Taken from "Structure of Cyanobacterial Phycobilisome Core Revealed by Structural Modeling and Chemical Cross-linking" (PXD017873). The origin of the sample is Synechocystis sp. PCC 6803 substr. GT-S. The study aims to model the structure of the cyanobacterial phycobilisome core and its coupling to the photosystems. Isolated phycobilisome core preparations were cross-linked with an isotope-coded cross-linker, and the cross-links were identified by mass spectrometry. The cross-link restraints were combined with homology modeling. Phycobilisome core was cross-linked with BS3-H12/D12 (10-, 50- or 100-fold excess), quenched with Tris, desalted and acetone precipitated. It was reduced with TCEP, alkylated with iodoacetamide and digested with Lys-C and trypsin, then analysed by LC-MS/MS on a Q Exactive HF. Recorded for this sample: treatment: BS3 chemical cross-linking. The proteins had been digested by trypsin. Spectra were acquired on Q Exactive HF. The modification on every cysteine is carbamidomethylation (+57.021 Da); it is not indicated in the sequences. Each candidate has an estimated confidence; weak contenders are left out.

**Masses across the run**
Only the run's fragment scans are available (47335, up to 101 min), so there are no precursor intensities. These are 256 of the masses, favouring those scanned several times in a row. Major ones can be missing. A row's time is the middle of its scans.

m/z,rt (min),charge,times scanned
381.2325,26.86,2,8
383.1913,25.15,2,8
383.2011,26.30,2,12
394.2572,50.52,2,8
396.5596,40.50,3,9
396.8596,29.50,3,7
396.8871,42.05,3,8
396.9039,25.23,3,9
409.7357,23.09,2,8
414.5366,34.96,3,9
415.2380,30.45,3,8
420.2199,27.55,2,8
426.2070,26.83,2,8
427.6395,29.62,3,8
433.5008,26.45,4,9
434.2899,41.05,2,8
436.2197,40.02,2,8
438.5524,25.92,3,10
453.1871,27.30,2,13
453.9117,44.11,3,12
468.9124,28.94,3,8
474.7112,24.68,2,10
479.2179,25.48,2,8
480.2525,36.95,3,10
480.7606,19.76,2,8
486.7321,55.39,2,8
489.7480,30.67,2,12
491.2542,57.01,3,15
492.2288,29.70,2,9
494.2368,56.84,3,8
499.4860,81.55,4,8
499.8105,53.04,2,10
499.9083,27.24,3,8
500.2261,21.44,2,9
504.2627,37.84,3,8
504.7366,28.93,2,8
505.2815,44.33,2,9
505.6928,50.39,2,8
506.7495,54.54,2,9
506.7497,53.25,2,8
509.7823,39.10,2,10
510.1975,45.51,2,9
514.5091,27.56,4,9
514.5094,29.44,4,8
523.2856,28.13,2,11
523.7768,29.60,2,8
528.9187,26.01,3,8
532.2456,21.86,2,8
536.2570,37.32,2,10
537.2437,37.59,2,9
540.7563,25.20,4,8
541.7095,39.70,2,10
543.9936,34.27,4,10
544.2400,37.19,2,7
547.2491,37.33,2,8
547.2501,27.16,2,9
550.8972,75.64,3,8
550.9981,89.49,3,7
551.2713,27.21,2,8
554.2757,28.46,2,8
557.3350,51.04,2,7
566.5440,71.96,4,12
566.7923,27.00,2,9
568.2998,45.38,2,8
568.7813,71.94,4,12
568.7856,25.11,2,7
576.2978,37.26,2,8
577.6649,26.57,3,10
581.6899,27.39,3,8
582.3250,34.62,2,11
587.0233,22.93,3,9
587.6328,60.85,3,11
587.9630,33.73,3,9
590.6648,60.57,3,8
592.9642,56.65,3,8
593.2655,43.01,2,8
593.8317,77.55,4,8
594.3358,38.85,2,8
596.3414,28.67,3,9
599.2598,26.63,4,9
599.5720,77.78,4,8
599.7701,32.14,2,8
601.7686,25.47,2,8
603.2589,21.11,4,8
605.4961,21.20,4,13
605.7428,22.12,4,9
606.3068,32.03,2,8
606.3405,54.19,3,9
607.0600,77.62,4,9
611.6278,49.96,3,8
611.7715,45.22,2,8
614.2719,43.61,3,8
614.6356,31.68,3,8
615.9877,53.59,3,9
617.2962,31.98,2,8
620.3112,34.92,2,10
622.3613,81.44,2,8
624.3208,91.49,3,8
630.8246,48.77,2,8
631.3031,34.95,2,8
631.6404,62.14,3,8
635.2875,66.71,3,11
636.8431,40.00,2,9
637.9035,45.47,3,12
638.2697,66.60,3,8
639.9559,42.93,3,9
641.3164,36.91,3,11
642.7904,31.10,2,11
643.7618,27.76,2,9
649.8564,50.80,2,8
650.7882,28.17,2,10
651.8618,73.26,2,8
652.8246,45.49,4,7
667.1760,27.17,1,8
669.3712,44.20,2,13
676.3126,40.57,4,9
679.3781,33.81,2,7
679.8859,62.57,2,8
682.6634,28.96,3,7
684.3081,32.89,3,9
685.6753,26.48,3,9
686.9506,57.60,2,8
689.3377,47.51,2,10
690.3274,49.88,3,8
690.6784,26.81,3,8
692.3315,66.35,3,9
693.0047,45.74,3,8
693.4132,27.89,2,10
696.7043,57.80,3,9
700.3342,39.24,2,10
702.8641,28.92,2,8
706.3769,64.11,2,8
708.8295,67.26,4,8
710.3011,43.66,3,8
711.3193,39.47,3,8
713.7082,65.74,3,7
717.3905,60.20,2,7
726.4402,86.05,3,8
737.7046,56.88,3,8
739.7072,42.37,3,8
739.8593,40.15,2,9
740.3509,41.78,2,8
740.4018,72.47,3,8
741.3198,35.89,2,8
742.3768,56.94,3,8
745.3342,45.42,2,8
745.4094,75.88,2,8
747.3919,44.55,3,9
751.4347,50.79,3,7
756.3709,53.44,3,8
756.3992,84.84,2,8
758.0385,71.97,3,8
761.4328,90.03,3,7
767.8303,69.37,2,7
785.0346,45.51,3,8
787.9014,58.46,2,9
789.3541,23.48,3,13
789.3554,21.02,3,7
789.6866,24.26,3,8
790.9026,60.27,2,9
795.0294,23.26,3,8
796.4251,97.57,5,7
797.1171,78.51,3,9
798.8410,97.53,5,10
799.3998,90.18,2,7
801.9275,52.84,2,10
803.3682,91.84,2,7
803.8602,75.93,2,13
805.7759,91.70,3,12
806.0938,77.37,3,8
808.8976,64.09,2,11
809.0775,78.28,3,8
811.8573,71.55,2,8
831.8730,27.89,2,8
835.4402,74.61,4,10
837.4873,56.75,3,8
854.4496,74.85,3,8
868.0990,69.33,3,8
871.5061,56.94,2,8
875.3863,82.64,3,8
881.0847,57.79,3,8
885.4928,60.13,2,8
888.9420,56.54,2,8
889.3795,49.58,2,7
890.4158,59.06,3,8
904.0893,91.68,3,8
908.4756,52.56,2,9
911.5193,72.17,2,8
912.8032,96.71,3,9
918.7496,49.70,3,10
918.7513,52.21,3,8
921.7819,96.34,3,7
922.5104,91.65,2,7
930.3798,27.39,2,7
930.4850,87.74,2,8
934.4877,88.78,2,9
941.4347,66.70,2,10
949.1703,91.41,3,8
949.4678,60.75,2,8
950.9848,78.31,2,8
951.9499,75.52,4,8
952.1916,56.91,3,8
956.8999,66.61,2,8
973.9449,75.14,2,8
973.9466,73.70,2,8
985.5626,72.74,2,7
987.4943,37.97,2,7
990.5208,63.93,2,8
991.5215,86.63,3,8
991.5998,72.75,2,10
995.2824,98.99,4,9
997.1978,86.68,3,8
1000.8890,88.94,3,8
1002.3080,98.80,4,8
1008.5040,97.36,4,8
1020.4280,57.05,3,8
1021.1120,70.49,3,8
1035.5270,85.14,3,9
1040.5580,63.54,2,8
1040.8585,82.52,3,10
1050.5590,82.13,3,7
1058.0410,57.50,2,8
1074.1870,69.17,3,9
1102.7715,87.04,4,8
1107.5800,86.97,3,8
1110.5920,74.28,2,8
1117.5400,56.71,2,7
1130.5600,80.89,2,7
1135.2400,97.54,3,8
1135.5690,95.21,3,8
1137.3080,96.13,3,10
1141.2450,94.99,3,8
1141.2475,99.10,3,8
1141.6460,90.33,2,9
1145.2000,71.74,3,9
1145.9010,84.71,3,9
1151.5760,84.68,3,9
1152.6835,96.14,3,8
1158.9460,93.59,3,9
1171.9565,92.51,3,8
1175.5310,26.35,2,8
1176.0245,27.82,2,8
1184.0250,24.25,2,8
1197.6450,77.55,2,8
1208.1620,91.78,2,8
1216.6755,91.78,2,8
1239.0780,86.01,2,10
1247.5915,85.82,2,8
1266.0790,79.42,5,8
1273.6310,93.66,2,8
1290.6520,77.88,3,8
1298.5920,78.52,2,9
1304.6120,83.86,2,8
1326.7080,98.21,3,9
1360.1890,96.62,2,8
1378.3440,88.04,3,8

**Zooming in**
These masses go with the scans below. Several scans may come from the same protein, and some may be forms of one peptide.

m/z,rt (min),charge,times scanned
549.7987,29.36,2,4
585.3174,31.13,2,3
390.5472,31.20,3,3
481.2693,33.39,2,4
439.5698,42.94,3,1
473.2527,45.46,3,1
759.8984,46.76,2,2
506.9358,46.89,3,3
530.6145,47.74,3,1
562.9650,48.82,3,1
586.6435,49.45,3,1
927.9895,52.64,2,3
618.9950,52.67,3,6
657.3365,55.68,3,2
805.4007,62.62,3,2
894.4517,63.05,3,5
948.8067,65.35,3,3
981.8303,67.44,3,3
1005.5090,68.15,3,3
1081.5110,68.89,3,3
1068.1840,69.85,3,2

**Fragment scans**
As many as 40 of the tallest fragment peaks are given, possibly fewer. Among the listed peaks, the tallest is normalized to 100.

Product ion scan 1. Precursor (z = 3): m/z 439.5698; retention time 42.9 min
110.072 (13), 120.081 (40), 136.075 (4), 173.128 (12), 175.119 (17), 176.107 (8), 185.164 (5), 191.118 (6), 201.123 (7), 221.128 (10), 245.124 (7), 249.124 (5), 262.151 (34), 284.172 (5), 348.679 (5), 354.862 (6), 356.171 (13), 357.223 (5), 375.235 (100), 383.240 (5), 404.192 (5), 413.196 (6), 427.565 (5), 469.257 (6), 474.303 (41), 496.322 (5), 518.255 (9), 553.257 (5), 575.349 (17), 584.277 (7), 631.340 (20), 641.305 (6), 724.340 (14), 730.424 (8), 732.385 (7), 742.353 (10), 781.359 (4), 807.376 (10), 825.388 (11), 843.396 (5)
Identified fragments: y3 375.235 | y4 474.303 | imm. F 120.081 | y2 262.151 | y5 575.349 | y1 175.119 | b7-H2O 724.340 | b3 356.171 | imm. H 110.072 | internal-TV-CO 173.128 | b8-H2O 825.388 | b7 742.353 | internal-TV 201.123 | y2-NH3 245.124 | b5 584.277 | b6 641.305 | b4 469.257 | a2 191.118 | b8-H2O 2+ 413.196 | b8 843.396 | y3-H2O 357.223
Match: FAHLDGTTVLSR (secure, 99%)

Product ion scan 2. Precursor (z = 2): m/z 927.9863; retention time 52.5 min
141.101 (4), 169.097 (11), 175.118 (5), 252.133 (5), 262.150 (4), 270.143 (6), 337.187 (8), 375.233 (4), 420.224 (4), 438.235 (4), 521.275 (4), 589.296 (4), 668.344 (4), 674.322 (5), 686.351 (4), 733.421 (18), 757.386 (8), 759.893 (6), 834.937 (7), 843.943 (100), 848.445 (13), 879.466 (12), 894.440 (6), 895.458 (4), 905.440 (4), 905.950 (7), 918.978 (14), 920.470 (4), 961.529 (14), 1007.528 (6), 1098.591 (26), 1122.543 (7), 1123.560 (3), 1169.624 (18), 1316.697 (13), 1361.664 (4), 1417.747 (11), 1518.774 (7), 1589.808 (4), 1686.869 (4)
Relative to scan 1, the neutral mass is about 538.27 Da heavier. Shared peaks include scan 1's y1, y2 and y3. Shifted by that mass: that scan's b3 to 894.440 (b9 here), b4 to 1007.528 (b10 here), b5 to 1122.543 (b11 here).
Identified fragments: y16 2+ 843.943 | y10 1098.591 | y7 733.421 | y11 1169.624 | y9 961.529 | precursor-H2O 2+ 918.978 | y12 1316.697 | y8 848.445 | y17 2+ 879.466 | y13 1417.747 | b2 169.097 | b4 337.187 | b8 757.386 | b11 1122.543 | y16-H2O 2+ 834.937 | y14 1518.774 | b9 894.440 | b10 1007.528 | y14 2+ 759.893 | internal-PAT 270.143 | internal-PAT-H2O 252.133 | y1 175.118 | b6-H2O 521.275 | internal-PATTFA 589.296 | y3 375.233 | b7 686.351 | b5 438.235 | y16 1686.869 | a2 141.101 | b5-H2O 420.224 | y15 1589.808 | y2 262.150 | b7-H2O 668.344
Match: PAPATTFAHLDGTTVLSR (secure, 99%)

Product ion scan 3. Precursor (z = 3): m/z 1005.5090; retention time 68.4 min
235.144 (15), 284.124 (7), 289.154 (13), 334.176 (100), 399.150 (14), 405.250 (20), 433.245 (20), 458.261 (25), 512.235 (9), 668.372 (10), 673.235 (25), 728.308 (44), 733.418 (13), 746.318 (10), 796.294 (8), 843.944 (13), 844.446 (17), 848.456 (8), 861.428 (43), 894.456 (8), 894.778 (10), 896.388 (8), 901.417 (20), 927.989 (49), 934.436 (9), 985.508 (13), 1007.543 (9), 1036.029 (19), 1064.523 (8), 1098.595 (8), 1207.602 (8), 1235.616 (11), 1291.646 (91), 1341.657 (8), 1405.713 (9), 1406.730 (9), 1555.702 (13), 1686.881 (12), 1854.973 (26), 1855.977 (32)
Compared with scan 2, the neutral mass is about 1159.55 Da heavier. Recurring here: that scan's y7, y8, y10, y16 and y16 2+.
Identified fragments: b3 334.176 | y25 2+ 1291.646 | y18 2+ 927.989 | y18 isotope 1855.977 | y18 1854.973 | a4 405.250 | b4 433.245 | y20 2+ 1036.029 | y16 2+ isotope 844.446 | internal-PADD 399.150 | y16 2+ 843.944 | y7 733.418 | y19 2+ 985.508 | y16 1686.881 | internal-PADDL 512.235 | y26 3+ 894.456 | y23 2+ 1207.602 | y10 1098.595 | y8 848.456 | internal-PAD 284.124
Match: AVYVPADDLTDPAPATTFAHLDGTTVLSR (probable, 90%)

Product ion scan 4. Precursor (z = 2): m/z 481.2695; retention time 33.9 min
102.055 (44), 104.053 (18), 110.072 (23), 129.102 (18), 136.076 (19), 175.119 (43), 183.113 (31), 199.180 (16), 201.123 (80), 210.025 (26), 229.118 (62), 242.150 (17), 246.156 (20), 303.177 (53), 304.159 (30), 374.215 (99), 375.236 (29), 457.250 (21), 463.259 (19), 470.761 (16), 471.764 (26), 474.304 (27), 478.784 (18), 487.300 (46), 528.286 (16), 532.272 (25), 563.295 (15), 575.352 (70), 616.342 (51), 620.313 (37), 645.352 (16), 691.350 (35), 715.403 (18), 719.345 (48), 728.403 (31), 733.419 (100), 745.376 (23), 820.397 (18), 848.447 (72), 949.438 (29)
Against scan 1, this peptide measures about 355.16 Da lighter. Recurring here: scan 1's y1, y3, y4 and y5. Moved by the same mass: that scan's b5 to 229.118 (b2 here).
Identified fragments: y7 733.419 | a2 201.123 | y8 848.447 | y5 575.352 | b2 229.118 | y1 175.119 | y3 375.236 | y4 474.304 | y7-H2O 715.403
Match: LDGTTVLSR (secure, 99%)

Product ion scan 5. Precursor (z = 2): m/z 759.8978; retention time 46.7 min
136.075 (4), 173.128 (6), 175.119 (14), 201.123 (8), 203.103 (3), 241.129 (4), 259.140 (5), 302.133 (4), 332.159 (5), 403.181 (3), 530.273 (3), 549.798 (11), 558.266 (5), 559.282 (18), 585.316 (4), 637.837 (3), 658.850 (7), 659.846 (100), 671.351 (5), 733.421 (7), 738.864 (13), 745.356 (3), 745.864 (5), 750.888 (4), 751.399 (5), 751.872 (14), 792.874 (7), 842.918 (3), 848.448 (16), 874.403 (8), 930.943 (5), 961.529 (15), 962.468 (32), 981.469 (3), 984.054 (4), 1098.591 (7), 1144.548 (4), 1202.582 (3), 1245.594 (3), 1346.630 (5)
Relative to scan 1, the neutral mass is about 202.09 Da heavier. Recurring here: scan 1's y1. Moved by the same mass: scan 1's b3 to 558.266 (b5 here), b4 to 671.351 (b6 here).
Identified fragments: y8 848.448 | y9 961.529 | y1 175.119 | y10 2+ 549.798 | y10 1098.591 | y12 2+ 658.850 | y7 733.421 | b6 671.351 | b5 558.266 | b3-H2O 332.159 | y11 2+ 585.316 | precursor-H2O 2+ 750.888 | b2 203.103 | a5 530.273
Match: TTFAHLDGTTVLSR (secure, 99%)

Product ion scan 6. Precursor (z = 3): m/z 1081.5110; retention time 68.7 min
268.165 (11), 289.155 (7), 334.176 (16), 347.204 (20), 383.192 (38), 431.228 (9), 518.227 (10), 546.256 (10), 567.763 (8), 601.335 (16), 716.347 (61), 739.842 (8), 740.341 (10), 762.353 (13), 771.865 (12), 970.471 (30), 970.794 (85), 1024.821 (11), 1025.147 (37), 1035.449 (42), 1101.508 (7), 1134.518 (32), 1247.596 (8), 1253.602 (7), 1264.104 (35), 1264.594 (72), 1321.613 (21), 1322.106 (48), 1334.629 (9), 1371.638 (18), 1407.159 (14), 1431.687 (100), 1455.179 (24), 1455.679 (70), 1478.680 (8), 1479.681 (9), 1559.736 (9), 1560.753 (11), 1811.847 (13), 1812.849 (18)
Identified fragments: y13 1431.687 | y27 2+ isotope 1455.679 | y13 2+ 716.347 | y24 2+ isotope 1322.106 | y9 1035.449 | internal-PAVD 383.192 | y10 1134.518 | y27 2+ 1455.179 | y24 2+ 1321.613 | y3 347.204 | b17 isotope 1812.849 | b6 601.335 | b3 334.176 | b17 1811.847 | y6 762.353 | y14-NH3 2+ 771.865 | internal-PAV 268.165 | y9 2+ 518.227 | b4 431.228 | y14 1559.736 | y12 1334.629 | y10 2+ 567.763 | y11 1247.596
Match: GIYPAVDPLDSTSTMLQPSIVGSEHYDTAR with a sodium ion in place of a proton (+21.982 Da) (unlocalised) (uncertain, 40%); else anything else (uncertain, 60%)

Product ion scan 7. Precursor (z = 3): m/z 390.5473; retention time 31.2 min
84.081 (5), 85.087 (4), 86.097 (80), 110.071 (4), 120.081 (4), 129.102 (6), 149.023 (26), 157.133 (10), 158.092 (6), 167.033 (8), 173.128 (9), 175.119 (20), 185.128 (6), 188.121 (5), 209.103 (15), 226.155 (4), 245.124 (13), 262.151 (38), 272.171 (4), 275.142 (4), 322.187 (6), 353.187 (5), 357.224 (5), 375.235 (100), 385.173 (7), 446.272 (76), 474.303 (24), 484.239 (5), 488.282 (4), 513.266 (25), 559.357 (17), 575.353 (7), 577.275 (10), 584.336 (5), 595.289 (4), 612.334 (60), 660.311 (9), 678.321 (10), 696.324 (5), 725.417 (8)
Compared with scan 1, this peptide measures about 147.07 Da lighter. The peaks in common include that scan's y1, y2, y3, y4 and y5. Moved by the same mass: scan 1's b3 to 209.103 (b2 here), b4 to 322.187 (b3 here), b7 to 595.289 (b6 here), b8 to 696.324 (b7 here).
Identified fragments: y3 375.235 | imm. L/I 86.097 | y2 262.151 | y4 474.303 | y1 175.119 | b2 209.103 | y2-NH3 245.124 | b7-H2O 678.321 | b6-H2O 577.275 | y5 575.353 | b3 322.187 | y1-NH3 158.092 | y3 2+ 188.121 | b7 696.324 | y3-H2O 357.224 | imm. H 110.071 | b6 595.289
Match: AHLDGTTVLSR (secure, 99%)

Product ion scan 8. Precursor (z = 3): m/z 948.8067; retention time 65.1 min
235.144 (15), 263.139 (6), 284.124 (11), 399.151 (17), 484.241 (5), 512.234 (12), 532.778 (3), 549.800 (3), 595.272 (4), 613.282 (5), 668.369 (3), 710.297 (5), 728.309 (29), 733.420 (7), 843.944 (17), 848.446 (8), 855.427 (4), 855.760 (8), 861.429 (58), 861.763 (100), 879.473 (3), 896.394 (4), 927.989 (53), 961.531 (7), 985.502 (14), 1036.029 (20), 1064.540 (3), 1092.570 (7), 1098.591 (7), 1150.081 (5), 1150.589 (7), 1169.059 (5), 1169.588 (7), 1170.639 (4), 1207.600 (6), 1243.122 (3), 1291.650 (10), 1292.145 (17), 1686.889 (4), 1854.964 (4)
Compared with scan 3, the neutral mass is about 170.11 Da lighter. Shared peaks include that scan's y16, y16 2+, y18, y18 2+, y19 2+, y20 2+, y23 2+ and y25 2+. Shifted by that mass: that scan's b4 to 263.139 (b2 here).
Identified fragments: y25 3+ isotope 861.763 | y25 3+ 861.429 | y18 2+ 927.989 | y20 2+ 1036.029 | b25 2+ 1292.145 | internal-PADD 399.151 | y16 2+ 843.944 | a2 235.144 | y19 2+ 985.502 | internal-PADDL 512.234 | internal-PAD 284.124 | y25 2+ 1291.650 | y8 848.446 | y7 733.420 | y22 2+ isotope 1150.589 | y21 2+ 1092.570 | y9 961.531 | y10 1098.591 | b2 263.139 | y23 2+ 1207.600 | internal-PADDLT 613.282 | y22 2+ 1150.081 | y16 1686.889 | y18 1854.964 | y10 2+ 549.800 | y17 2+ 879.473 | y24 2+ 1243.122
Match: YVPADDLTDPAPATTFAHLDGTTVLSR (secure, 99%)

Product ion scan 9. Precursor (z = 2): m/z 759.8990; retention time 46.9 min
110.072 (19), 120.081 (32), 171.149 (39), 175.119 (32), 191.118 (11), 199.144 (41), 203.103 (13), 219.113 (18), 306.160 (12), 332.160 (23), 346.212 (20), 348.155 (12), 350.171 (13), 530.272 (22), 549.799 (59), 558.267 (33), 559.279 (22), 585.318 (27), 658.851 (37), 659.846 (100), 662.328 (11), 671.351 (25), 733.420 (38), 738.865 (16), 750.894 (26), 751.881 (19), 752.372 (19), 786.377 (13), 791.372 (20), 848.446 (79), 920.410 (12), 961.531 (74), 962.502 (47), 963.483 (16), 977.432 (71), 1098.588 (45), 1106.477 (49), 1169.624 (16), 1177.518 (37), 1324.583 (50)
Same precursor as scan 5 and at about the same time. Shared peaks include scan 5's y1, y7, y8, y9, y10, y10 2+, y11 2+ and y12 2+.
Identified fragments: y8 848.446 | y9 961.531 | y10 2+ 549.799 | y10 1098.588 | y7 733.420 | y12 2+ 658.851 | b5 558.267 | y1 175.119 | imm. F 120.081 | y11 2+ 585.318 | precursor-H2O 2+ 750.894 | b6 671.351 | b3-H2O 332.160 | a5 530.272 | imm. H 110.072 | internal-FA 219.113 | y11 1169.624 | b3 350.171 | b2 203.103 | b7 786.377 | internal-FA-CO 191.118
Match: TTFAHLDGTTVLSR (secure, 99%)

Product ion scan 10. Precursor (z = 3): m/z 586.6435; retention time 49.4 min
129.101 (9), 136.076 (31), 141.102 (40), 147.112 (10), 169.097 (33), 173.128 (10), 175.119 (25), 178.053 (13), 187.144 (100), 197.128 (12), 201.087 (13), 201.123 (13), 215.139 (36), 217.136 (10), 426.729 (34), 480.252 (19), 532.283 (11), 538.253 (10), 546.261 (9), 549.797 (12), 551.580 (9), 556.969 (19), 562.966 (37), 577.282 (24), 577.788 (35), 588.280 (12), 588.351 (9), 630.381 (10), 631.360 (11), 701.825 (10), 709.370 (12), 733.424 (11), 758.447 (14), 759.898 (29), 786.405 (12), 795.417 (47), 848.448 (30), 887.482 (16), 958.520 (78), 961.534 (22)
Relative to scan 2, this peptide measures about 97.05 Da lighter. The peaks in common include scan 2's y1, y7, y8, y9 and y14 2+. Moved by the same mass, divided by the ion's charge: that scan's y16 2+ to 795.417 (y15 2+ here).
Identified fragments: y15 2+ 795.417 | a2 141.102 | y16 3+ 562.966 | b2 169.097 | y8 848.448 | y14 2+ 759.898 | y1 175.119 | y9 961.534 | y15-H2O 2+ 786.405 | y10 2+ 549.797 | y13 2+ 709.370 | y7 733.424
Match: APATTFAHLDGTTVLSR (secure, 99%)

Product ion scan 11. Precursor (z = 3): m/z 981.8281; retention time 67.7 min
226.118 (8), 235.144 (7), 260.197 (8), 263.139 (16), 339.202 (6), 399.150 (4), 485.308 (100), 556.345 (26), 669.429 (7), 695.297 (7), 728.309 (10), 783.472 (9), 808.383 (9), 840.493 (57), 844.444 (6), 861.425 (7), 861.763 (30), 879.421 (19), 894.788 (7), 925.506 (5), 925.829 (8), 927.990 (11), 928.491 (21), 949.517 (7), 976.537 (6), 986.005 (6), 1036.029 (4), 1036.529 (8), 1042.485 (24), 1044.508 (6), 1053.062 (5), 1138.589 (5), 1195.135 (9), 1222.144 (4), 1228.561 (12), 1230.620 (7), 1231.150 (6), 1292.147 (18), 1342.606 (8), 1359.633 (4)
Compared with scan 3, the neutral mass is about 71.04 Da lighter. The peaks in common include scan 3's y18 2+ and y20 2+. Moved by the same mass: that scan's b3 to 263.139 (b2 here).
Identified fragments: y18 2+ isotope 928.491 | b2 263.139 | y18 2+ 927.990 | y20 2+ isotope 1036.529 | a2 235.144 | y25 3+ 861.425 | y20 2+ 1036.029
Match: VYVPADDLTDPAPATTFAHLDGTTVLSR (uncertain, 55%); else anything else (uncertain, 45%)

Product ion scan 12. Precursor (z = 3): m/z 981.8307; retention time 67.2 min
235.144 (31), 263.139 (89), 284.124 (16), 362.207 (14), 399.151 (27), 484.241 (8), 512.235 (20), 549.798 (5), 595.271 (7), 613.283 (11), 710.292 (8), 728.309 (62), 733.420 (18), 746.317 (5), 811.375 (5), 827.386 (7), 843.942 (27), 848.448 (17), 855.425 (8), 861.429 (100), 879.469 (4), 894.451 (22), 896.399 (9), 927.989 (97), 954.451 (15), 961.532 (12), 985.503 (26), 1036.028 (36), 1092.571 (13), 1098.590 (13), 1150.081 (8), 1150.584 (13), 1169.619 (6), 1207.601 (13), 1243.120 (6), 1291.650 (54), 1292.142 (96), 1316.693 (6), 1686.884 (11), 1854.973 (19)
Compared with scan 3, the neutral mass is about 71.03 Da lighter. Shared peaks include that scan's y16 2+, y18, y18 2+, y19 2+, y20 2+, y23 2+, y25 2+ and y26 3+. Shifted by that mass: scan 3's b3 to 263.139 (b2 here), b4 to 362.207 (b3 here).
Identified fragments: y25 3+ 861.429 | y18 2+ 927.989 | y25 2+ isotope 1292.142 | b2 263.139 | y25 2+ 1291.650 | y20 2+ 1036.028 | a2 235.144 | y16 2+ 843.942 | internal-PADD 399.151 | y19 2+ 985.503 | y26 3+ 894.451 | internal-PADDL 512.235 | y18 1854.973 | y7 733.420 | y8 848.448 | internal-PAD 284.124 | b3 362.207 | y23 2+ 1207.601 | y22 2+ isotope 1150.584 | y10 1098.590 | y21 2+ 1092.571 | y9 961.532 | y16 1686.884 | internal-PADDLT 613.283 | b8-H2O 855.425 | y22 2+ 1150.081 | y24 2+ 1243.120 | y11 1169.619 | y12 1316.693 | y10 2+ 549.798 | y17 2+ 879.469
Match: VYVPADDLTDPAPATTFAHLDGTTVLSR (secure, 99%)

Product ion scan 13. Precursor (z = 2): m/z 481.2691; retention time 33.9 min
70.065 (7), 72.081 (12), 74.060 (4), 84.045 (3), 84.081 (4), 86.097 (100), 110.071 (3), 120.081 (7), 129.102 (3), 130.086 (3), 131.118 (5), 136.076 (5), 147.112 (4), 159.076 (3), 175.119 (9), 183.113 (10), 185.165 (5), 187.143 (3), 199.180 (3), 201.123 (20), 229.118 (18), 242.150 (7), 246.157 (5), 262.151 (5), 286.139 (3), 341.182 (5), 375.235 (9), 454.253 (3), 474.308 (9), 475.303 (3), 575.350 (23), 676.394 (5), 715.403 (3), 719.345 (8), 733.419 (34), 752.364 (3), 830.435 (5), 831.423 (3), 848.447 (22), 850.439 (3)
The same precursor as scan 4 and at about the same time. The peaks in common include that scan's b2, y1, y3, y5, y7 and y8.
Identified fragments: imm. L/I 86.097 | y7 733.419 | y5 575.350 | y8 848.447 | a2 201.123 | b2 229.118 | imm. V 72.081 | y1 175.119 | y3 375.235 | y6 676.394 | y8-H2O 830.435 | y2 262.151 | imm. T 74.060 | internal-GT 159.076 | b3 286.139 | y7-H2O 715.403 | y8-NH3 831.423
Match: LDGTTVLSR (secure, 99%)

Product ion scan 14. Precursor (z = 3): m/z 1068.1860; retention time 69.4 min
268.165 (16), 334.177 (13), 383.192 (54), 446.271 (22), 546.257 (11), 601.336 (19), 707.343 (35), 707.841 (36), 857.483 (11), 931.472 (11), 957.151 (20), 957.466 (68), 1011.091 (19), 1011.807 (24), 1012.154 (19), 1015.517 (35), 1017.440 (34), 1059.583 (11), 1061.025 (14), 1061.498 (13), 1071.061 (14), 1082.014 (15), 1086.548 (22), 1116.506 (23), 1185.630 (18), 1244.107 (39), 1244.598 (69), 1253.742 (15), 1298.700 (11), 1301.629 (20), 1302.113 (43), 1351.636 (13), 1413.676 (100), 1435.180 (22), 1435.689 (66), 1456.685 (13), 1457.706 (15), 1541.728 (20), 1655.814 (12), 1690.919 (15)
Identified fragments: y13 1413.676 | y23 2+ isotope 1244.598 | y27 2+ isotope 1435.689 | internal-PAVD 383.192 | y23 2+ 1244.107 | y13 2+ isotope 707.841 | y13 2+ 707.343 | y9 1017.440 | y10 1116.506 | y27 2+ 1435.180 | y24 2+ 1301.629 | y14 1541.728 | b6 601.336 | internal-PAV 268.165 | b3 334.177
Match: GIYPAVDPLDSTSTMLQPSIVGSEHYD(-18.01)TAR (outside chance, 20%); else GIYPAVDPLDSTSTMLQPSIVGSEHYDT(-18.01)AR (outside chance, 5%); else GIYPAVDPLDSTSTMLQPSIVGS(-18.01)EHYDTAR (outside chance, 5%); else anything else (favoured, 70%)
These differ only in where the modification sits.

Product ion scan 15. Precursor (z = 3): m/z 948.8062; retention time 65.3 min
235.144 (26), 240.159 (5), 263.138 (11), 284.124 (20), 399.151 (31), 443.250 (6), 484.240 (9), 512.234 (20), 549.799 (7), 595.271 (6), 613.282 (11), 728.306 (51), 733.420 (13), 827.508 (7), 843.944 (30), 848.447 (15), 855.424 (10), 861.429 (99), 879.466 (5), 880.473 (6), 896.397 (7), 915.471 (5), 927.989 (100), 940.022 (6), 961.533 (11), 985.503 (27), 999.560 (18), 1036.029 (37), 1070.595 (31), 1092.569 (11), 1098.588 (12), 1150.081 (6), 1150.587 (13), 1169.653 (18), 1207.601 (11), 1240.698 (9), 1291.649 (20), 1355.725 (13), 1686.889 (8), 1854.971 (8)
The same precursor as scan 8 and at about the same time. The peaks in common include scan 8's y18 2+, y19 2+, y20 2+, y21 2+, y22 2+, y23 2+, y25 2+ and y25 3+.
Identified fragments: y18 2+ 927.989 | y25 3+ 861.429 | y20 2+ 1036.029 | internal-PADD 399.151 | y16 2+ 843.944 | y19 2+ 985.503 | a2 235.144 | internal-PAD 284.124 | internal-PADDL 512.234 | y25 2+ 1291.649 | y8 848.447 | y22 2+ isotope 1150.587 | y7 733.420 | y10 1098.588 | y23 2+ 1207.601 | y9 961.533 | y21 2+ 1092.569 | b2 263.138 | internal-PADDLT 613.282 | y16 1686.889 | y18 1854.971 | y10 2+ 549.799 | y22 2+ 1150.081 | y17 2+ 879.466
Match: YVPADDLTDPAPATTFAHLDGTTVLSR (secure, 99%)

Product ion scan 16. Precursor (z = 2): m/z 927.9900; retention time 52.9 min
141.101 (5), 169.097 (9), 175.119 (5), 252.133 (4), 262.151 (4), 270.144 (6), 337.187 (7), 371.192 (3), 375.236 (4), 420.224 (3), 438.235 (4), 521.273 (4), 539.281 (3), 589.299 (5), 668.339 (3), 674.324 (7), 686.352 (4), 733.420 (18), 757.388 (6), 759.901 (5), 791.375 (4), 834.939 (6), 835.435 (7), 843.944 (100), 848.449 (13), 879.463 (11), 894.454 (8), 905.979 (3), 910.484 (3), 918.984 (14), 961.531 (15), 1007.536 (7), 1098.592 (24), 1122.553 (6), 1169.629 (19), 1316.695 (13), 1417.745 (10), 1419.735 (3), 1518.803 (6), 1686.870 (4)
Same precursor as scan 2 and at about the same time. The peaks in common include scan 2's y11, y12, y13, y14, y14 2+, y16, y16 2+ and y17 2+.
Identified fragments: y16 2+ 843.944 | y10 1098.592 | y11 1169.629 | y7 733.420 | y9 961.531 | precursor-H2O 2+ 918.984 | y12 1316.695 | y8 848.449 | y17 2+ 879.463 | y13 1417.745 | b2 169.097 | b9 894.454 | b4 337.187 | y16-NH3 2+ 835.435 | b10 1007.536 | b8 757.388 | y16-H2O 2+ 834.939 | y14 1518.803 | internal-PAT 270.144 | b11 1122.553 | y1 175.119 | y14 2+ 759.901 | a2 141.101 | internal-PATTFA 589.299 | b6-H2O 521.273 | internal-PAT-H2O 252.133 | b5 438.235 | y2 262.151 | b7 686.352 | y3 375.236 | y16 1686.870 | b6 539.281 | b7-H2O 668.339 | b5-H2O 420.224 | internal-PATT 371.192
Match: PAPATTFAHLDGTTVLSR (secure, 99%)

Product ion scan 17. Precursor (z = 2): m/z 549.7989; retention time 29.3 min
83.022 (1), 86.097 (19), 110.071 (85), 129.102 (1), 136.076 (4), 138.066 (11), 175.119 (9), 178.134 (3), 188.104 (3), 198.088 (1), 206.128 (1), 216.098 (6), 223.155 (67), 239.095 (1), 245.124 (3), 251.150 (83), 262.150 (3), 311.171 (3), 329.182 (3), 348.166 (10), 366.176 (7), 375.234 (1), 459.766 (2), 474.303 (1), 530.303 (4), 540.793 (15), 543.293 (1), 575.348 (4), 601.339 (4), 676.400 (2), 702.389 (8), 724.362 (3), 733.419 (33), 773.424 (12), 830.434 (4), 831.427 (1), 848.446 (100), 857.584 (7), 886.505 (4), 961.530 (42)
Compared with scan 7, the neutral mass is about 71.04 Da lighter. Recurring here: that scan's y1, y2, y3, y4 and y5. Shifted by that mass: scan 7's b3 to 251.150 (b2 here).
Identified fragments: y8 848.446 | imm. H 110.071 | b2 251.150 | a2 223.155 | y9 961.530 | y7 733.419 | imm. L/I 86.097 | precursor-H2O 2+ 540.793 | b3-H2O 348.166 | y1 175.119 | b3 366.176 | y8-H2O 830.434 | y5 575.348 | b7 724.362 | y2 262.150 | y2-NH3 245.124 | y6 676.400 | y3 375.234 | y8-NH3 831.427 | y4 474.303
Match: HLDGTTVLSR (secure, 99%)

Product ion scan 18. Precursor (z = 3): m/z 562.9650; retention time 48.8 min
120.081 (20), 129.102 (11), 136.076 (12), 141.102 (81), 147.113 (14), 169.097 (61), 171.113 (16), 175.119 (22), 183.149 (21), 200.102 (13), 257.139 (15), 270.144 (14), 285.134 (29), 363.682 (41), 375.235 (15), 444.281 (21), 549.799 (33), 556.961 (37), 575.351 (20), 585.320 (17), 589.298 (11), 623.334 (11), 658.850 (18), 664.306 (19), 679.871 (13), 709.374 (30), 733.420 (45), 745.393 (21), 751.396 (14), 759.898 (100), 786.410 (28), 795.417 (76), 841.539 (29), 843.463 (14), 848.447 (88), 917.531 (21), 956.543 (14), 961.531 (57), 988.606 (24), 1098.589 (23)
Against scan 10, the neutral mass is about 71.04 Da lighter. The peaks in common include scan 10's y1, y7, y8, y9, y10 2+, y13 2+, y14 2+ and y15 2+.
Identified fragments: y14 2+ 759.898 | y8 848.447 | a2 141.102 | y15 2+ 795.417 | b2 169.097 | y9 961.531 | y7 733.420 | b7 2+ 363.682 | precursor-H2O 3+ 556.961 | y10 2+ 549.799 | y13 2+ 709.374 | y15-H2O 2+ 786.410 | y10 1098.589 | y1 175.119 | imm. F 120.081 | y5 575.351 | y12 2+ 658.850 | y11 2+ 585.320 | y3 375.235 | b3 270.144 | b6 589.298
Match: PATTFAHLDGTTVLSR (secure, 99%)

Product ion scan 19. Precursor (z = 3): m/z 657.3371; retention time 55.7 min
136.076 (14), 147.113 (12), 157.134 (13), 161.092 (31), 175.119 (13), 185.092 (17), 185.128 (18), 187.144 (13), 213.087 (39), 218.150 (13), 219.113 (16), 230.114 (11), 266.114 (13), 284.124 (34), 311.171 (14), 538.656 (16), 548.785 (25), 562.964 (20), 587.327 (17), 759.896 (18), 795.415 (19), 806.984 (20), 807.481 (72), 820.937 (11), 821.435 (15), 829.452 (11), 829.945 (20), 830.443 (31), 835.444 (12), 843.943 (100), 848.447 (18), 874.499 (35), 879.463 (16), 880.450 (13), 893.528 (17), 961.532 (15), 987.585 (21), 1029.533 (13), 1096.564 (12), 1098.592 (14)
Compared with scan 16, this peptide measures about 115.02 Da heavier. Recurring here: scan 16's y1, y8, y9, y10, y14 2+, y16 2+ and y17 2+. Shifted by that mass: that scan's b2 to 284.124 (b3 here).
Identified fragments: y16 2+ 843.943 | b2 213.087 | b3 284.124 | y8-H2O 830.443 | y16 3+ 562.964 | y15 2+ 795.415 | y14 2+ 759.896 | y8 848.447 | a2 185.092 | internal-FA 219.113 | y17 2+ 879.463 | y9 961.532 | y10 1098.592 | y1 175.119 | b3-H2O 266.114
Match: DPAPATTFAHLDGTTVLSR (probable, 90%)

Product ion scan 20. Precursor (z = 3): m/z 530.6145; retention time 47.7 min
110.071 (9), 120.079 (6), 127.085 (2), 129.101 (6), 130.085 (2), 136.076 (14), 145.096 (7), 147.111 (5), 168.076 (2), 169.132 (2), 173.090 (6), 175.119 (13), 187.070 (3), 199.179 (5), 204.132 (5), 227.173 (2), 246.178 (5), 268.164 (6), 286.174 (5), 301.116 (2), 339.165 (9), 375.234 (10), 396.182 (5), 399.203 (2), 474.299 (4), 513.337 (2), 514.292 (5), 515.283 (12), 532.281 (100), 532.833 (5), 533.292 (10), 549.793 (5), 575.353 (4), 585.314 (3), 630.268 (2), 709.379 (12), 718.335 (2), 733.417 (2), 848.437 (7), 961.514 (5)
Against scan 9, the neutral mass is about 71.04 Da heavier. Recurring here: scan 9's y1, y7, y8, y9, y10 2+ and y11 2+.
Identified fragments: y1 175.119 | y13 2+ 709.379 | y3 375.234 | imm. H 110.071 | y8 848.437 | a2 145.096 | imm. F 120.079 | b2 173.090 | y9 961.514 | y10 2+ 549.793 | y4 474.299 | y5 575.353 | y11 2+ 585.314 | y7 733.417
Match: ATTFAHLDGTTVLSR (secure, 99%)

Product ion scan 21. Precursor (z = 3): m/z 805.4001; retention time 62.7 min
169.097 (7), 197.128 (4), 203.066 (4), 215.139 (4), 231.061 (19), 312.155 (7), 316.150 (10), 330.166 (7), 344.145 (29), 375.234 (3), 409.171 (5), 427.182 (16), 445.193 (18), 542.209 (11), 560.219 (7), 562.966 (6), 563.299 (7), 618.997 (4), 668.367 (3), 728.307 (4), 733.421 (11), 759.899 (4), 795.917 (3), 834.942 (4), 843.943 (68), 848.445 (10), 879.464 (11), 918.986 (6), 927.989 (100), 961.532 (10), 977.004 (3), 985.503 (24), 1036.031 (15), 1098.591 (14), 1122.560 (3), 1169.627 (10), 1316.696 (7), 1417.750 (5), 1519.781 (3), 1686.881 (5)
Relative to scan 15, the neutral mass is about 430.22 Da lighter. The peaks in common include that scan's y9, y10, y16, y16 2+, y17 2+, y18 2+, y19 2+ and y20 2+.
Identified fragments: y18 2+ 927.989 | y16 2+ 843.943 | b3 344.145 | y19 2+ 985.503 | b2 231.061 | b4 445.193 | b4-H2O 427.182 | y20 2+ 1036.031 | y10 1098.591 | b5-H2O 542.209 | y17 2+ 879.464 | y7 733.421 | y11 1169.627 | y9 961.532 | y8 848.445 | a3 316.150 | b5 560.219 | internal-DLT-H2O 312.155 | internal-PA 169.097 | y12 1316.696 | internal-DLT 330.166 | y18-H2O 2+ 918.986 | y13 1417.750 | y16 1686.881 | y16-H2O 2+ 834.942 | internal-LT 215.139 | y14 2+ 759.899 | a2 203.066 | b7 728.307 | internal-LT-H2O 197.128 | y3 375.234
Match: DDLTDPAPATTFAHLDGTTVLSR (secure, 99%)

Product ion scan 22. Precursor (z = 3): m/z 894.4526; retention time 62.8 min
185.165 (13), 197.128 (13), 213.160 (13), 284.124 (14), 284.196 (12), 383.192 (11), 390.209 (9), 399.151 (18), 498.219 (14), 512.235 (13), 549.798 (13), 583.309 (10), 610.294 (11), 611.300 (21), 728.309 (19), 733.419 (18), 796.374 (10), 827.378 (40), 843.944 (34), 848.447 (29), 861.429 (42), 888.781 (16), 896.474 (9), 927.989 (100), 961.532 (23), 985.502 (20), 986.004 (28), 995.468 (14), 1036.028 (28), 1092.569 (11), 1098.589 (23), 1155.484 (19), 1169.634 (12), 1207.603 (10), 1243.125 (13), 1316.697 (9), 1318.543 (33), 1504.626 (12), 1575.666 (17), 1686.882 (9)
Against scan 15, the neutral mass is about 163.06 Da lighter. Recurring here: that scan's y16, y16 2+, y18 2+, y19 2+, y20 2+, y21 2+, y23 2+ and y25 3+.
Identified fragments: y18 2+ 927.989 | y25 3+ 861.429 | b8 827.378 | y16 2+ 843.944 | y8 848.447 | y19 2+ isotope 986.004 | y20 2+ 1036.028 | y10 1098.589 | y9 961.532 | b6 611.300 | y19 2+ 985.502 | internal-PADD 399.151 | y7 733.419 | precursor-NH3 3+ 888.781 | internal-PAD 284.124 | b5 498.219 | b10 995.468 | internal-VL 213.160 | internal-VL-CO 185.165 | internal-PADDL 512.235 | b2 197.128 | y10 2+ 549.798 | y11 1169.634 | y21 2+ 1092.569 | b4 383.192 | a6 583.309 | y23 2+ 1207.603 | y12 1316.697 | y16 1686.882
Match: VPADDLTDPAPATTFAHLDGTTVLSR (secure, 98%)

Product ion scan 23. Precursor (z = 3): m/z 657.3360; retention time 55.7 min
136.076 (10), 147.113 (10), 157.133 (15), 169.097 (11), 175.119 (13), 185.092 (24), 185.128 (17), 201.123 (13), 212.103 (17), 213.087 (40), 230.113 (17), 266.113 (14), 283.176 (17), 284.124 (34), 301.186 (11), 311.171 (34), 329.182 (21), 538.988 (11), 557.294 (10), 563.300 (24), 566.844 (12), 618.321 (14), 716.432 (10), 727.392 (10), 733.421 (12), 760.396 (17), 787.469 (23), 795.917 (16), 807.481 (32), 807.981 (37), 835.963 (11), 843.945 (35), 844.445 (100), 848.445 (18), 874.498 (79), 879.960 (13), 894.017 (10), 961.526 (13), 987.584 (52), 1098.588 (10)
The same precursor as scan 19 and at about the same time. Recurring here: scan 19's b2, b3, y1, y8, y9, y10 and y16 2+.
Identified fragments: b2 213.087 | y16 2+ 843.945 | b3 284.124 | a2 185.092 | y8 848.445 | b3-H2O 266.113 | y1 175.119 | y9 961.526 | y7 733.421 | y10 1098.588
Match: DPAPATTFAHLDGTTVLSR (probable, 90%)

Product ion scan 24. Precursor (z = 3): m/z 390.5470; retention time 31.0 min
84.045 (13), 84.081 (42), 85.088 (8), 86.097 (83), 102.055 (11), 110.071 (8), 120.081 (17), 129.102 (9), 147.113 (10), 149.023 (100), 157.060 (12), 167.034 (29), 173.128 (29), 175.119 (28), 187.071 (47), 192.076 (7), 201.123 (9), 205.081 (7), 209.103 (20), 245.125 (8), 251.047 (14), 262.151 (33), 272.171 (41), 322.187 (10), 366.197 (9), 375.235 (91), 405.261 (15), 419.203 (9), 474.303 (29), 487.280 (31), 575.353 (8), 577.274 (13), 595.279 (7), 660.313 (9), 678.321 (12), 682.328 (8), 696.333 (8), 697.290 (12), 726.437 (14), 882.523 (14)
The same precursor as scan 7 and at about the same time. The peaks in common include that scan's b3, b6, b7, y1, y2, y3, y4 and y5.
Identified fragments: y3 375.235 | imm. L/I 86.097 | y2 262.151 | y4 474.303 | internal-TV-CO 173.128 | y1 175.119 | b2 209.103 | b6-H2O 577.274 | b7-H2O 678.321 | b3 322.187 | b4-H2O 419.203 | internal-TV 201.123 | imm. H 110.071 | b7 696.333 | y5 575.353 | y2-NH3 245.125 | b6 595.279
Match: AHLDGTTVLSR (secure, 99%)

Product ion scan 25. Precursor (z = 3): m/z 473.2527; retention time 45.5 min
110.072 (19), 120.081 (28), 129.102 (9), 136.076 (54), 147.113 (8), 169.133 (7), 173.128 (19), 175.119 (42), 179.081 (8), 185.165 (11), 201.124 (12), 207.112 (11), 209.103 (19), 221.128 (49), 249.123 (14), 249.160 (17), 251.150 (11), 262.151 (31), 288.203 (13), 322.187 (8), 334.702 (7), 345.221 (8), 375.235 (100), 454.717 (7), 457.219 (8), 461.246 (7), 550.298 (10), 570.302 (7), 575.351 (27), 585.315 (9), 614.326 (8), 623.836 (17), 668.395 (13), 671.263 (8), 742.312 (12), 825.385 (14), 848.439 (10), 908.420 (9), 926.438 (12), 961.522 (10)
Relative to scan 5, the neutral mass is about 101.04 Da lighter. Recurring here: scan 5's y1, y8, y9 and y11 2+. Shifted by that mass: scan 5's b5 to 457.219 (b4 here), b6 to 570.302 (b5 here).
Identified fragments: y3 375.235 | a2 221.128 | y1 175.119 | y2 262.151 | imm. F 120.081 | y5 575.351 | internal-TV-CO 173.128 | internal-AH 209.103 | imm. H 110.072 | b2 249.123 | b8-H2O 825.385 | internal-TV 201.124 | b9-H2O 926.438 | internal-HL 251.150 | y9 961.522 | y8 848.439 | y11 2+ 585.315 | internal-AHL 322.187 | b4 457.219 | b5 570.302
Match: TFAHLDGTTVLSR (secure, 99%)

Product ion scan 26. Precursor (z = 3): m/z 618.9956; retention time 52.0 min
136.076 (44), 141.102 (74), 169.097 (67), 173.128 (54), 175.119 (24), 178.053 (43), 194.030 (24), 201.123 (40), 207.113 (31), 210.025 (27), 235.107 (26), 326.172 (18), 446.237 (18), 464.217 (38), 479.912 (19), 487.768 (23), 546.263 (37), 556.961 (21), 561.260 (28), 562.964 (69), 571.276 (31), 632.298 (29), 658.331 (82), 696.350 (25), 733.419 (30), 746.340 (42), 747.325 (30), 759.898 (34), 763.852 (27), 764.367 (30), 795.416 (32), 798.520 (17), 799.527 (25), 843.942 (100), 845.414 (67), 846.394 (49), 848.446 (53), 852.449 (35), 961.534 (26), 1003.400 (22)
The same neutral mass as scan 16, at another charge. Shared peaks include that scan's b2, y1, y7, y8, y9, y14 2+ and y16 2+.
Identified fragments: y16 2+ 843.942 | a2 141.102 | y16 3+ 562.964 | b2 169.097 | y8 848.446 | y14 2+ 759.898 | y15 2+ 795.416 | y7 733.419 | y9 961.534 | y1 175.119
Match: PAPATTFAHLDGTTVLSR (probable, 90%)

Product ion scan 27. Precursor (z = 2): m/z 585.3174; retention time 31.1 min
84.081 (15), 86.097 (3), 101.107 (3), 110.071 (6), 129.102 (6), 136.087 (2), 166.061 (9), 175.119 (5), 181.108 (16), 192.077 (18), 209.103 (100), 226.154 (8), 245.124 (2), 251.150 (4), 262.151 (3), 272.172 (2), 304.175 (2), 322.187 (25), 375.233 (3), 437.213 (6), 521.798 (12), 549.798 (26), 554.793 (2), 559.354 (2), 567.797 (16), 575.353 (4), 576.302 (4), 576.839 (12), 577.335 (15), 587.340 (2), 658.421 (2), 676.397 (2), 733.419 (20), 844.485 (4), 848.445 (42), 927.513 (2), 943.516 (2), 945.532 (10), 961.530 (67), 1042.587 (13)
Same neutral mass as scan 7, in a different charge state and at about the same time. Shared peaks include scan 7's b2, b3, y1, y2, y3 and y5.
Identified fragments: b2 209.103 | y9 961.530 | y8 848.445 | y10 2+ 549.798 | b3 322.187 | y7 733.419 | a2 181.108 | imm. H 110.071 | b4 437.213 | y1 175.119 | y5 575.353 | internal-HL 251.150 | y2 262.151 | y3 375.233 | imm. L/I 86.097 | y6 676.397 | y9-H2O 943.516 | y2-NH3 245.124 | b3-H2O 304.175
Match: AHLDGTTVLSR (secure, 99%)

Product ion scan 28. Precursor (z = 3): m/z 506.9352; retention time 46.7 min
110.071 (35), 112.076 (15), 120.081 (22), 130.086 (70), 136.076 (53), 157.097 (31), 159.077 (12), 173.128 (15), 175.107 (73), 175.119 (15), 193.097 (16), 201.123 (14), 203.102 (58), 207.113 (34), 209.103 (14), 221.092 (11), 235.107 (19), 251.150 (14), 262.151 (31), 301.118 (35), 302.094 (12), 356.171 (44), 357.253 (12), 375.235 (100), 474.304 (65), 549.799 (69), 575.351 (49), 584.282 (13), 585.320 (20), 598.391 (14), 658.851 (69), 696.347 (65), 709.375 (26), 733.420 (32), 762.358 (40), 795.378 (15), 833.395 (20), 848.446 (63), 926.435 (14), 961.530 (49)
Same neutral mass as scan 9, at another charge and at about the same time. Recurring here: that scan's b2, y1, y7, y8, y9, y10 2+, y11 2+ and y12 2+.
Identified fragments: y3 375.235 | a2 175.107 | y12 2+ 658.851 | y10 2+ 549.799 | y4 474.304 | y8 848.446 | b2 203.102 | y9 961.530 | y5 575.351 | internal-FAH 356.171 | imm. H 110.071 | y7 733.420 | y2 262.151 | y13 2+ 709.375 | imm. F 120.081 | y11 2+ 585.320 | internal-TV-CO 173.128 | y1 175.119 | b9-H2O 926.435 | internal-TV 201.123 | internal-AH 209.103 | internal-HL 251.150 | internal-GT 159.077
Match: TTFAHLDGTTVLSR (secure, 99%)

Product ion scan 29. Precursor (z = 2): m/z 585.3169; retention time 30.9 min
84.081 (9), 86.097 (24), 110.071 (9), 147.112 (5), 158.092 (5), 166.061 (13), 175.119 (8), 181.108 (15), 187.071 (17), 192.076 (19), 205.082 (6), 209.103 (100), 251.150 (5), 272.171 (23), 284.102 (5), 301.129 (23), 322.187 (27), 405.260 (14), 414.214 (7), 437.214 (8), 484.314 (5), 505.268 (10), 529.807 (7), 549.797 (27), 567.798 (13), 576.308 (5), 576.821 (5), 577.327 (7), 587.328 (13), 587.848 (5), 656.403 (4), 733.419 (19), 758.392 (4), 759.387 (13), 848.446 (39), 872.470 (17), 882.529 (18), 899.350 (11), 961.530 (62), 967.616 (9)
Same neutral mass as scan 24, at another charge and at about the same time. Recurring here: scan 24's b2, b3 and y1.
Identified fragments: b2 209.103 | y9 961.530 | y8 848.446 | y10 2+ 549.797 | b3 322.187 | imm. L/I 86.097 | y7 733.419 | a2 181.108 | imm. H 110.071 | y1 175.119 | b4 437.214 | y1-NH3 158.092 | precursor-H2O 2+ 576.308 | internal-HL 251.150
Match: AHLDGTTVLSR (secure, 99%)

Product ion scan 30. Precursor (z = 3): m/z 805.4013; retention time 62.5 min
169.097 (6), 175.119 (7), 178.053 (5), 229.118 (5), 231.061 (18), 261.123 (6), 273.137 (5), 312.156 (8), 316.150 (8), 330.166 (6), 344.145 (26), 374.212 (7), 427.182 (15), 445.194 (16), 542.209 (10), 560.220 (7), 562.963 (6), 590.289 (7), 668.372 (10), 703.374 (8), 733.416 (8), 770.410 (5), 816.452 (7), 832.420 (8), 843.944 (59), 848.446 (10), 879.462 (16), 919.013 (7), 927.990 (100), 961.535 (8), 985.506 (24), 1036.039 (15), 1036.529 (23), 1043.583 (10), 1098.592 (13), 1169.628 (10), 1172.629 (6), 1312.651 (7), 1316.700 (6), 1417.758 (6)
Same precursor as scan 21 and at about the same time. The peaks in common include scan 21's y9, y10, y11, y12, y16 2+, y17 2+, y18 2+ and y19 2+.
Identified fragments: y18 2+ 927.990 | y16 2+ 843.944 | b3 344.145 | y19 2+ 985.506 | b2 231.061 | y17 2+ 879.462 | b4 445.194 | b4-H2O 427.182 | y10 1098.592 | y11 1169.628 | y8 848.446 | b5-H2O 542.209 | internal-DLT-H2O 312.156 | y9 961.535 | y7 733.416 | a3 316.150 | y1 175.119 | b5 560.220 | internal-DLT 330.166 | internal-PA 169.097 | y12 1316.700 | internal-DL 229.118
Match: DDLTDPAPATTFAHLDGTTVLSR (secure, 99%)

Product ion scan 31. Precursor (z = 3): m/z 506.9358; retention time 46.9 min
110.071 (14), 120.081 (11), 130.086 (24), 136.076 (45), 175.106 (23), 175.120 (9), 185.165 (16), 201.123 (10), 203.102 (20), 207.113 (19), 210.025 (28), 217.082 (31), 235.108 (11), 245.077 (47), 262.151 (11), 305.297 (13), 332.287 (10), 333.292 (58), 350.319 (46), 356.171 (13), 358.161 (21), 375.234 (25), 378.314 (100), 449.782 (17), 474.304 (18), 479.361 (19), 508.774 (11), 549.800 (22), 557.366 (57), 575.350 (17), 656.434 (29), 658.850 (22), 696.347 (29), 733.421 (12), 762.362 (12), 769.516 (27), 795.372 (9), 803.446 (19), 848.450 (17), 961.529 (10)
Same precursor as scan 28 and at about the same time. Recurring here: scan 28's y3, y4, y5, y7, y8, y9, y10 2+ and y12 2+.
Identified fragments: y3 375.234 | a2 175.106 | y12 2+ 658.850 | y10 2+ 549.800 | b2 203.102 | y4 474.304 | y8 848.450 | y5 575.350 | imm. H 110.071 | internal-FAH 356.171 | y7 733.421 | imm. F 120.081 | y2 262.151 | y9 961.529 | y1 175.120
Match: TTFAHLDGTTVLSR (secure, 99%)

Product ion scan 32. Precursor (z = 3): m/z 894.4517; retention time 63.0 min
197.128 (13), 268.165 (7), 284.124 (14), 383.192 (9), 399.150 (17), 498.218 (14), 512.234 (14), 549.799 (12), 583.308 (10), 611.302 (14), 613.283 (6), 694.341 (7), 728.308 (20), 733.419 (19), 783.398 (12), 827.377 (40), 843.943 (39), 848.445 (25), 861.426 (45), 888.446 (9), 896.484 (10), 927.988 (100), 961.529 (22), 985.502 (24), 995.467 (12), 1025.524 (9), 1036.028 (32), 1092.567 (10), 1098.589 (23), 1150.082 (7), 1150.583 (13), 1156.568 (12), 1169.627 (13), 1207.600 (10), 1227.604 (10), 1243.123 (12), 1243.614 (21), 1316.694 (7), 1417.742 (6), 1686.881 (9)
The same precursor as scan 22 and at about the same time. Shared peaks include that scan's y16, y16 2+, y18 2+, y19 2+, y20 2+, y21 2+, y23 2+ and y25 3+.
Identified fragments: y18 2+ 927.988 | y25 3+ 861.426 | b8 827.377 | y16 2+ 843.943 | y20 2+ 1036.028 | y8 848.445 | y19 2+ 985.502 | y10 1098.589 | y9 961.529 | y24 2+ isotope 1243.614 | y7 733.419 | internal-PADD 399.150 | b6 611.302 | internal-PAD 284.124 | internal-PADDL 512.234 | b5 498.218 | b2 197.128 | y22 2+ isotope 1150.583 | y11 1169.627 | y10 2+ 549.799 | y24 2+ 1243.123 | b10 995.467 | y21 2+ 1092.567 | a6 583.308 | y23 2+ 1207.600 | b4 383.192 | y16 1686.881 | precursor-H2O 3+ 888.446 | b3 268.165 | y12 1316.694 | y22 2+ 1150.082 | b7-H2O 694.341 | internal-PADDLT 613.283 | y13 1417.742
Match: VPADDLTDPAPATTFAHLDGTTVLSR (probable, 95%)

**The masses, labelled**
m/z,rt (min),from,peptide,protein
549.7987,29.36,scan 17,HLDGTTVLSR,atpD
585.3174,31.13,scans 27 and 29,AHLDGTTVLSR,atpD
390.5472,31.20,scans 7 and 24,AHLDGTTVLSR,atpD
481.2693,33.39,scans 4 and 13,LDGTTVLSR,atpD
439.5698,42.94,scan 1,FAHLDGTTVLSR,atpD
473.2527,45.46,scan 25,TFAHLDGTTVLSR,atpD
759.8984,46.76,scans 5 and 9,TTFAHLDGTTVLSR,atpD
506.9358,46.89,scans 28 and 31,TTFAHLDGTTVLSR,atpD
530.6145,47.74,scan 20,ATTFAHLDGTTVLSR,atpD
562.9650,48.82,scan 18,PATTFAHLDGTTVLSR,atpD
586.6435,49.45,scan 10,APATTFAHLDGTTVLSR,atpD
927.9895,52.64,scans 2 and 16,PAPATTFAHLDGTTVLSR,atpD
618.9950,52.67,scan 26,PAPATTFAHLDGTTVLSR,atpD
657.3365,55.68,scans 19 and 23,DPAPATTFAHLDGTTVLSR,atpD
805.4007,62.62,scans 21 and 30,DDLTDPAPATTFAHLDGTTVLSR,atpD
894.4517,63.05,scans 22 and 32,VPADDLTDPAPATTFAHLDGTTVLSR,atpD
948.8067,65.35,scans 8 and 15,YVPADDLTDPAPATTFAHLDGTTVLSR,atpD
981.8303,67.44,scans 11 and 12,VYVPADDLTDPAPATTFAHLDGTTVLSR,atpD
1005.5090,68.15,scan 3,AVYVPADDLTDPAPATTFAHLDGTTVLSR,atpD
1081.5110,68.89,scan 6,GIYPAVDPLDSTSTMLQPSIVGSEHYDTAR with a sodium ion in place of a proton (+21.982 Da); the site is not settled (only a guess),"atpD, if the peptide is right"
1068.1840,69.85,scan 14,GIYPAVDPLDSTSTMLQPSIVGSEHYD(-18.01)TAR (only a guess),"atpD, if the peptide is right"

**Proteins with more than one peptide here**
- Scans 1, 2, 3, 4, 5, 7, 8, 9, 10, 12, 13, 15, 16, 17, 18, 19, 20, 21, 22, 23, 24, 25, 26, 27, 28, 29, 30, 31 and 32: 16 peptides of ATP synthase subunit beta (atpD, P26527). These scans cover residues 316-344 of its 483 residues. Scans 6, 11 and 14 may belong here too.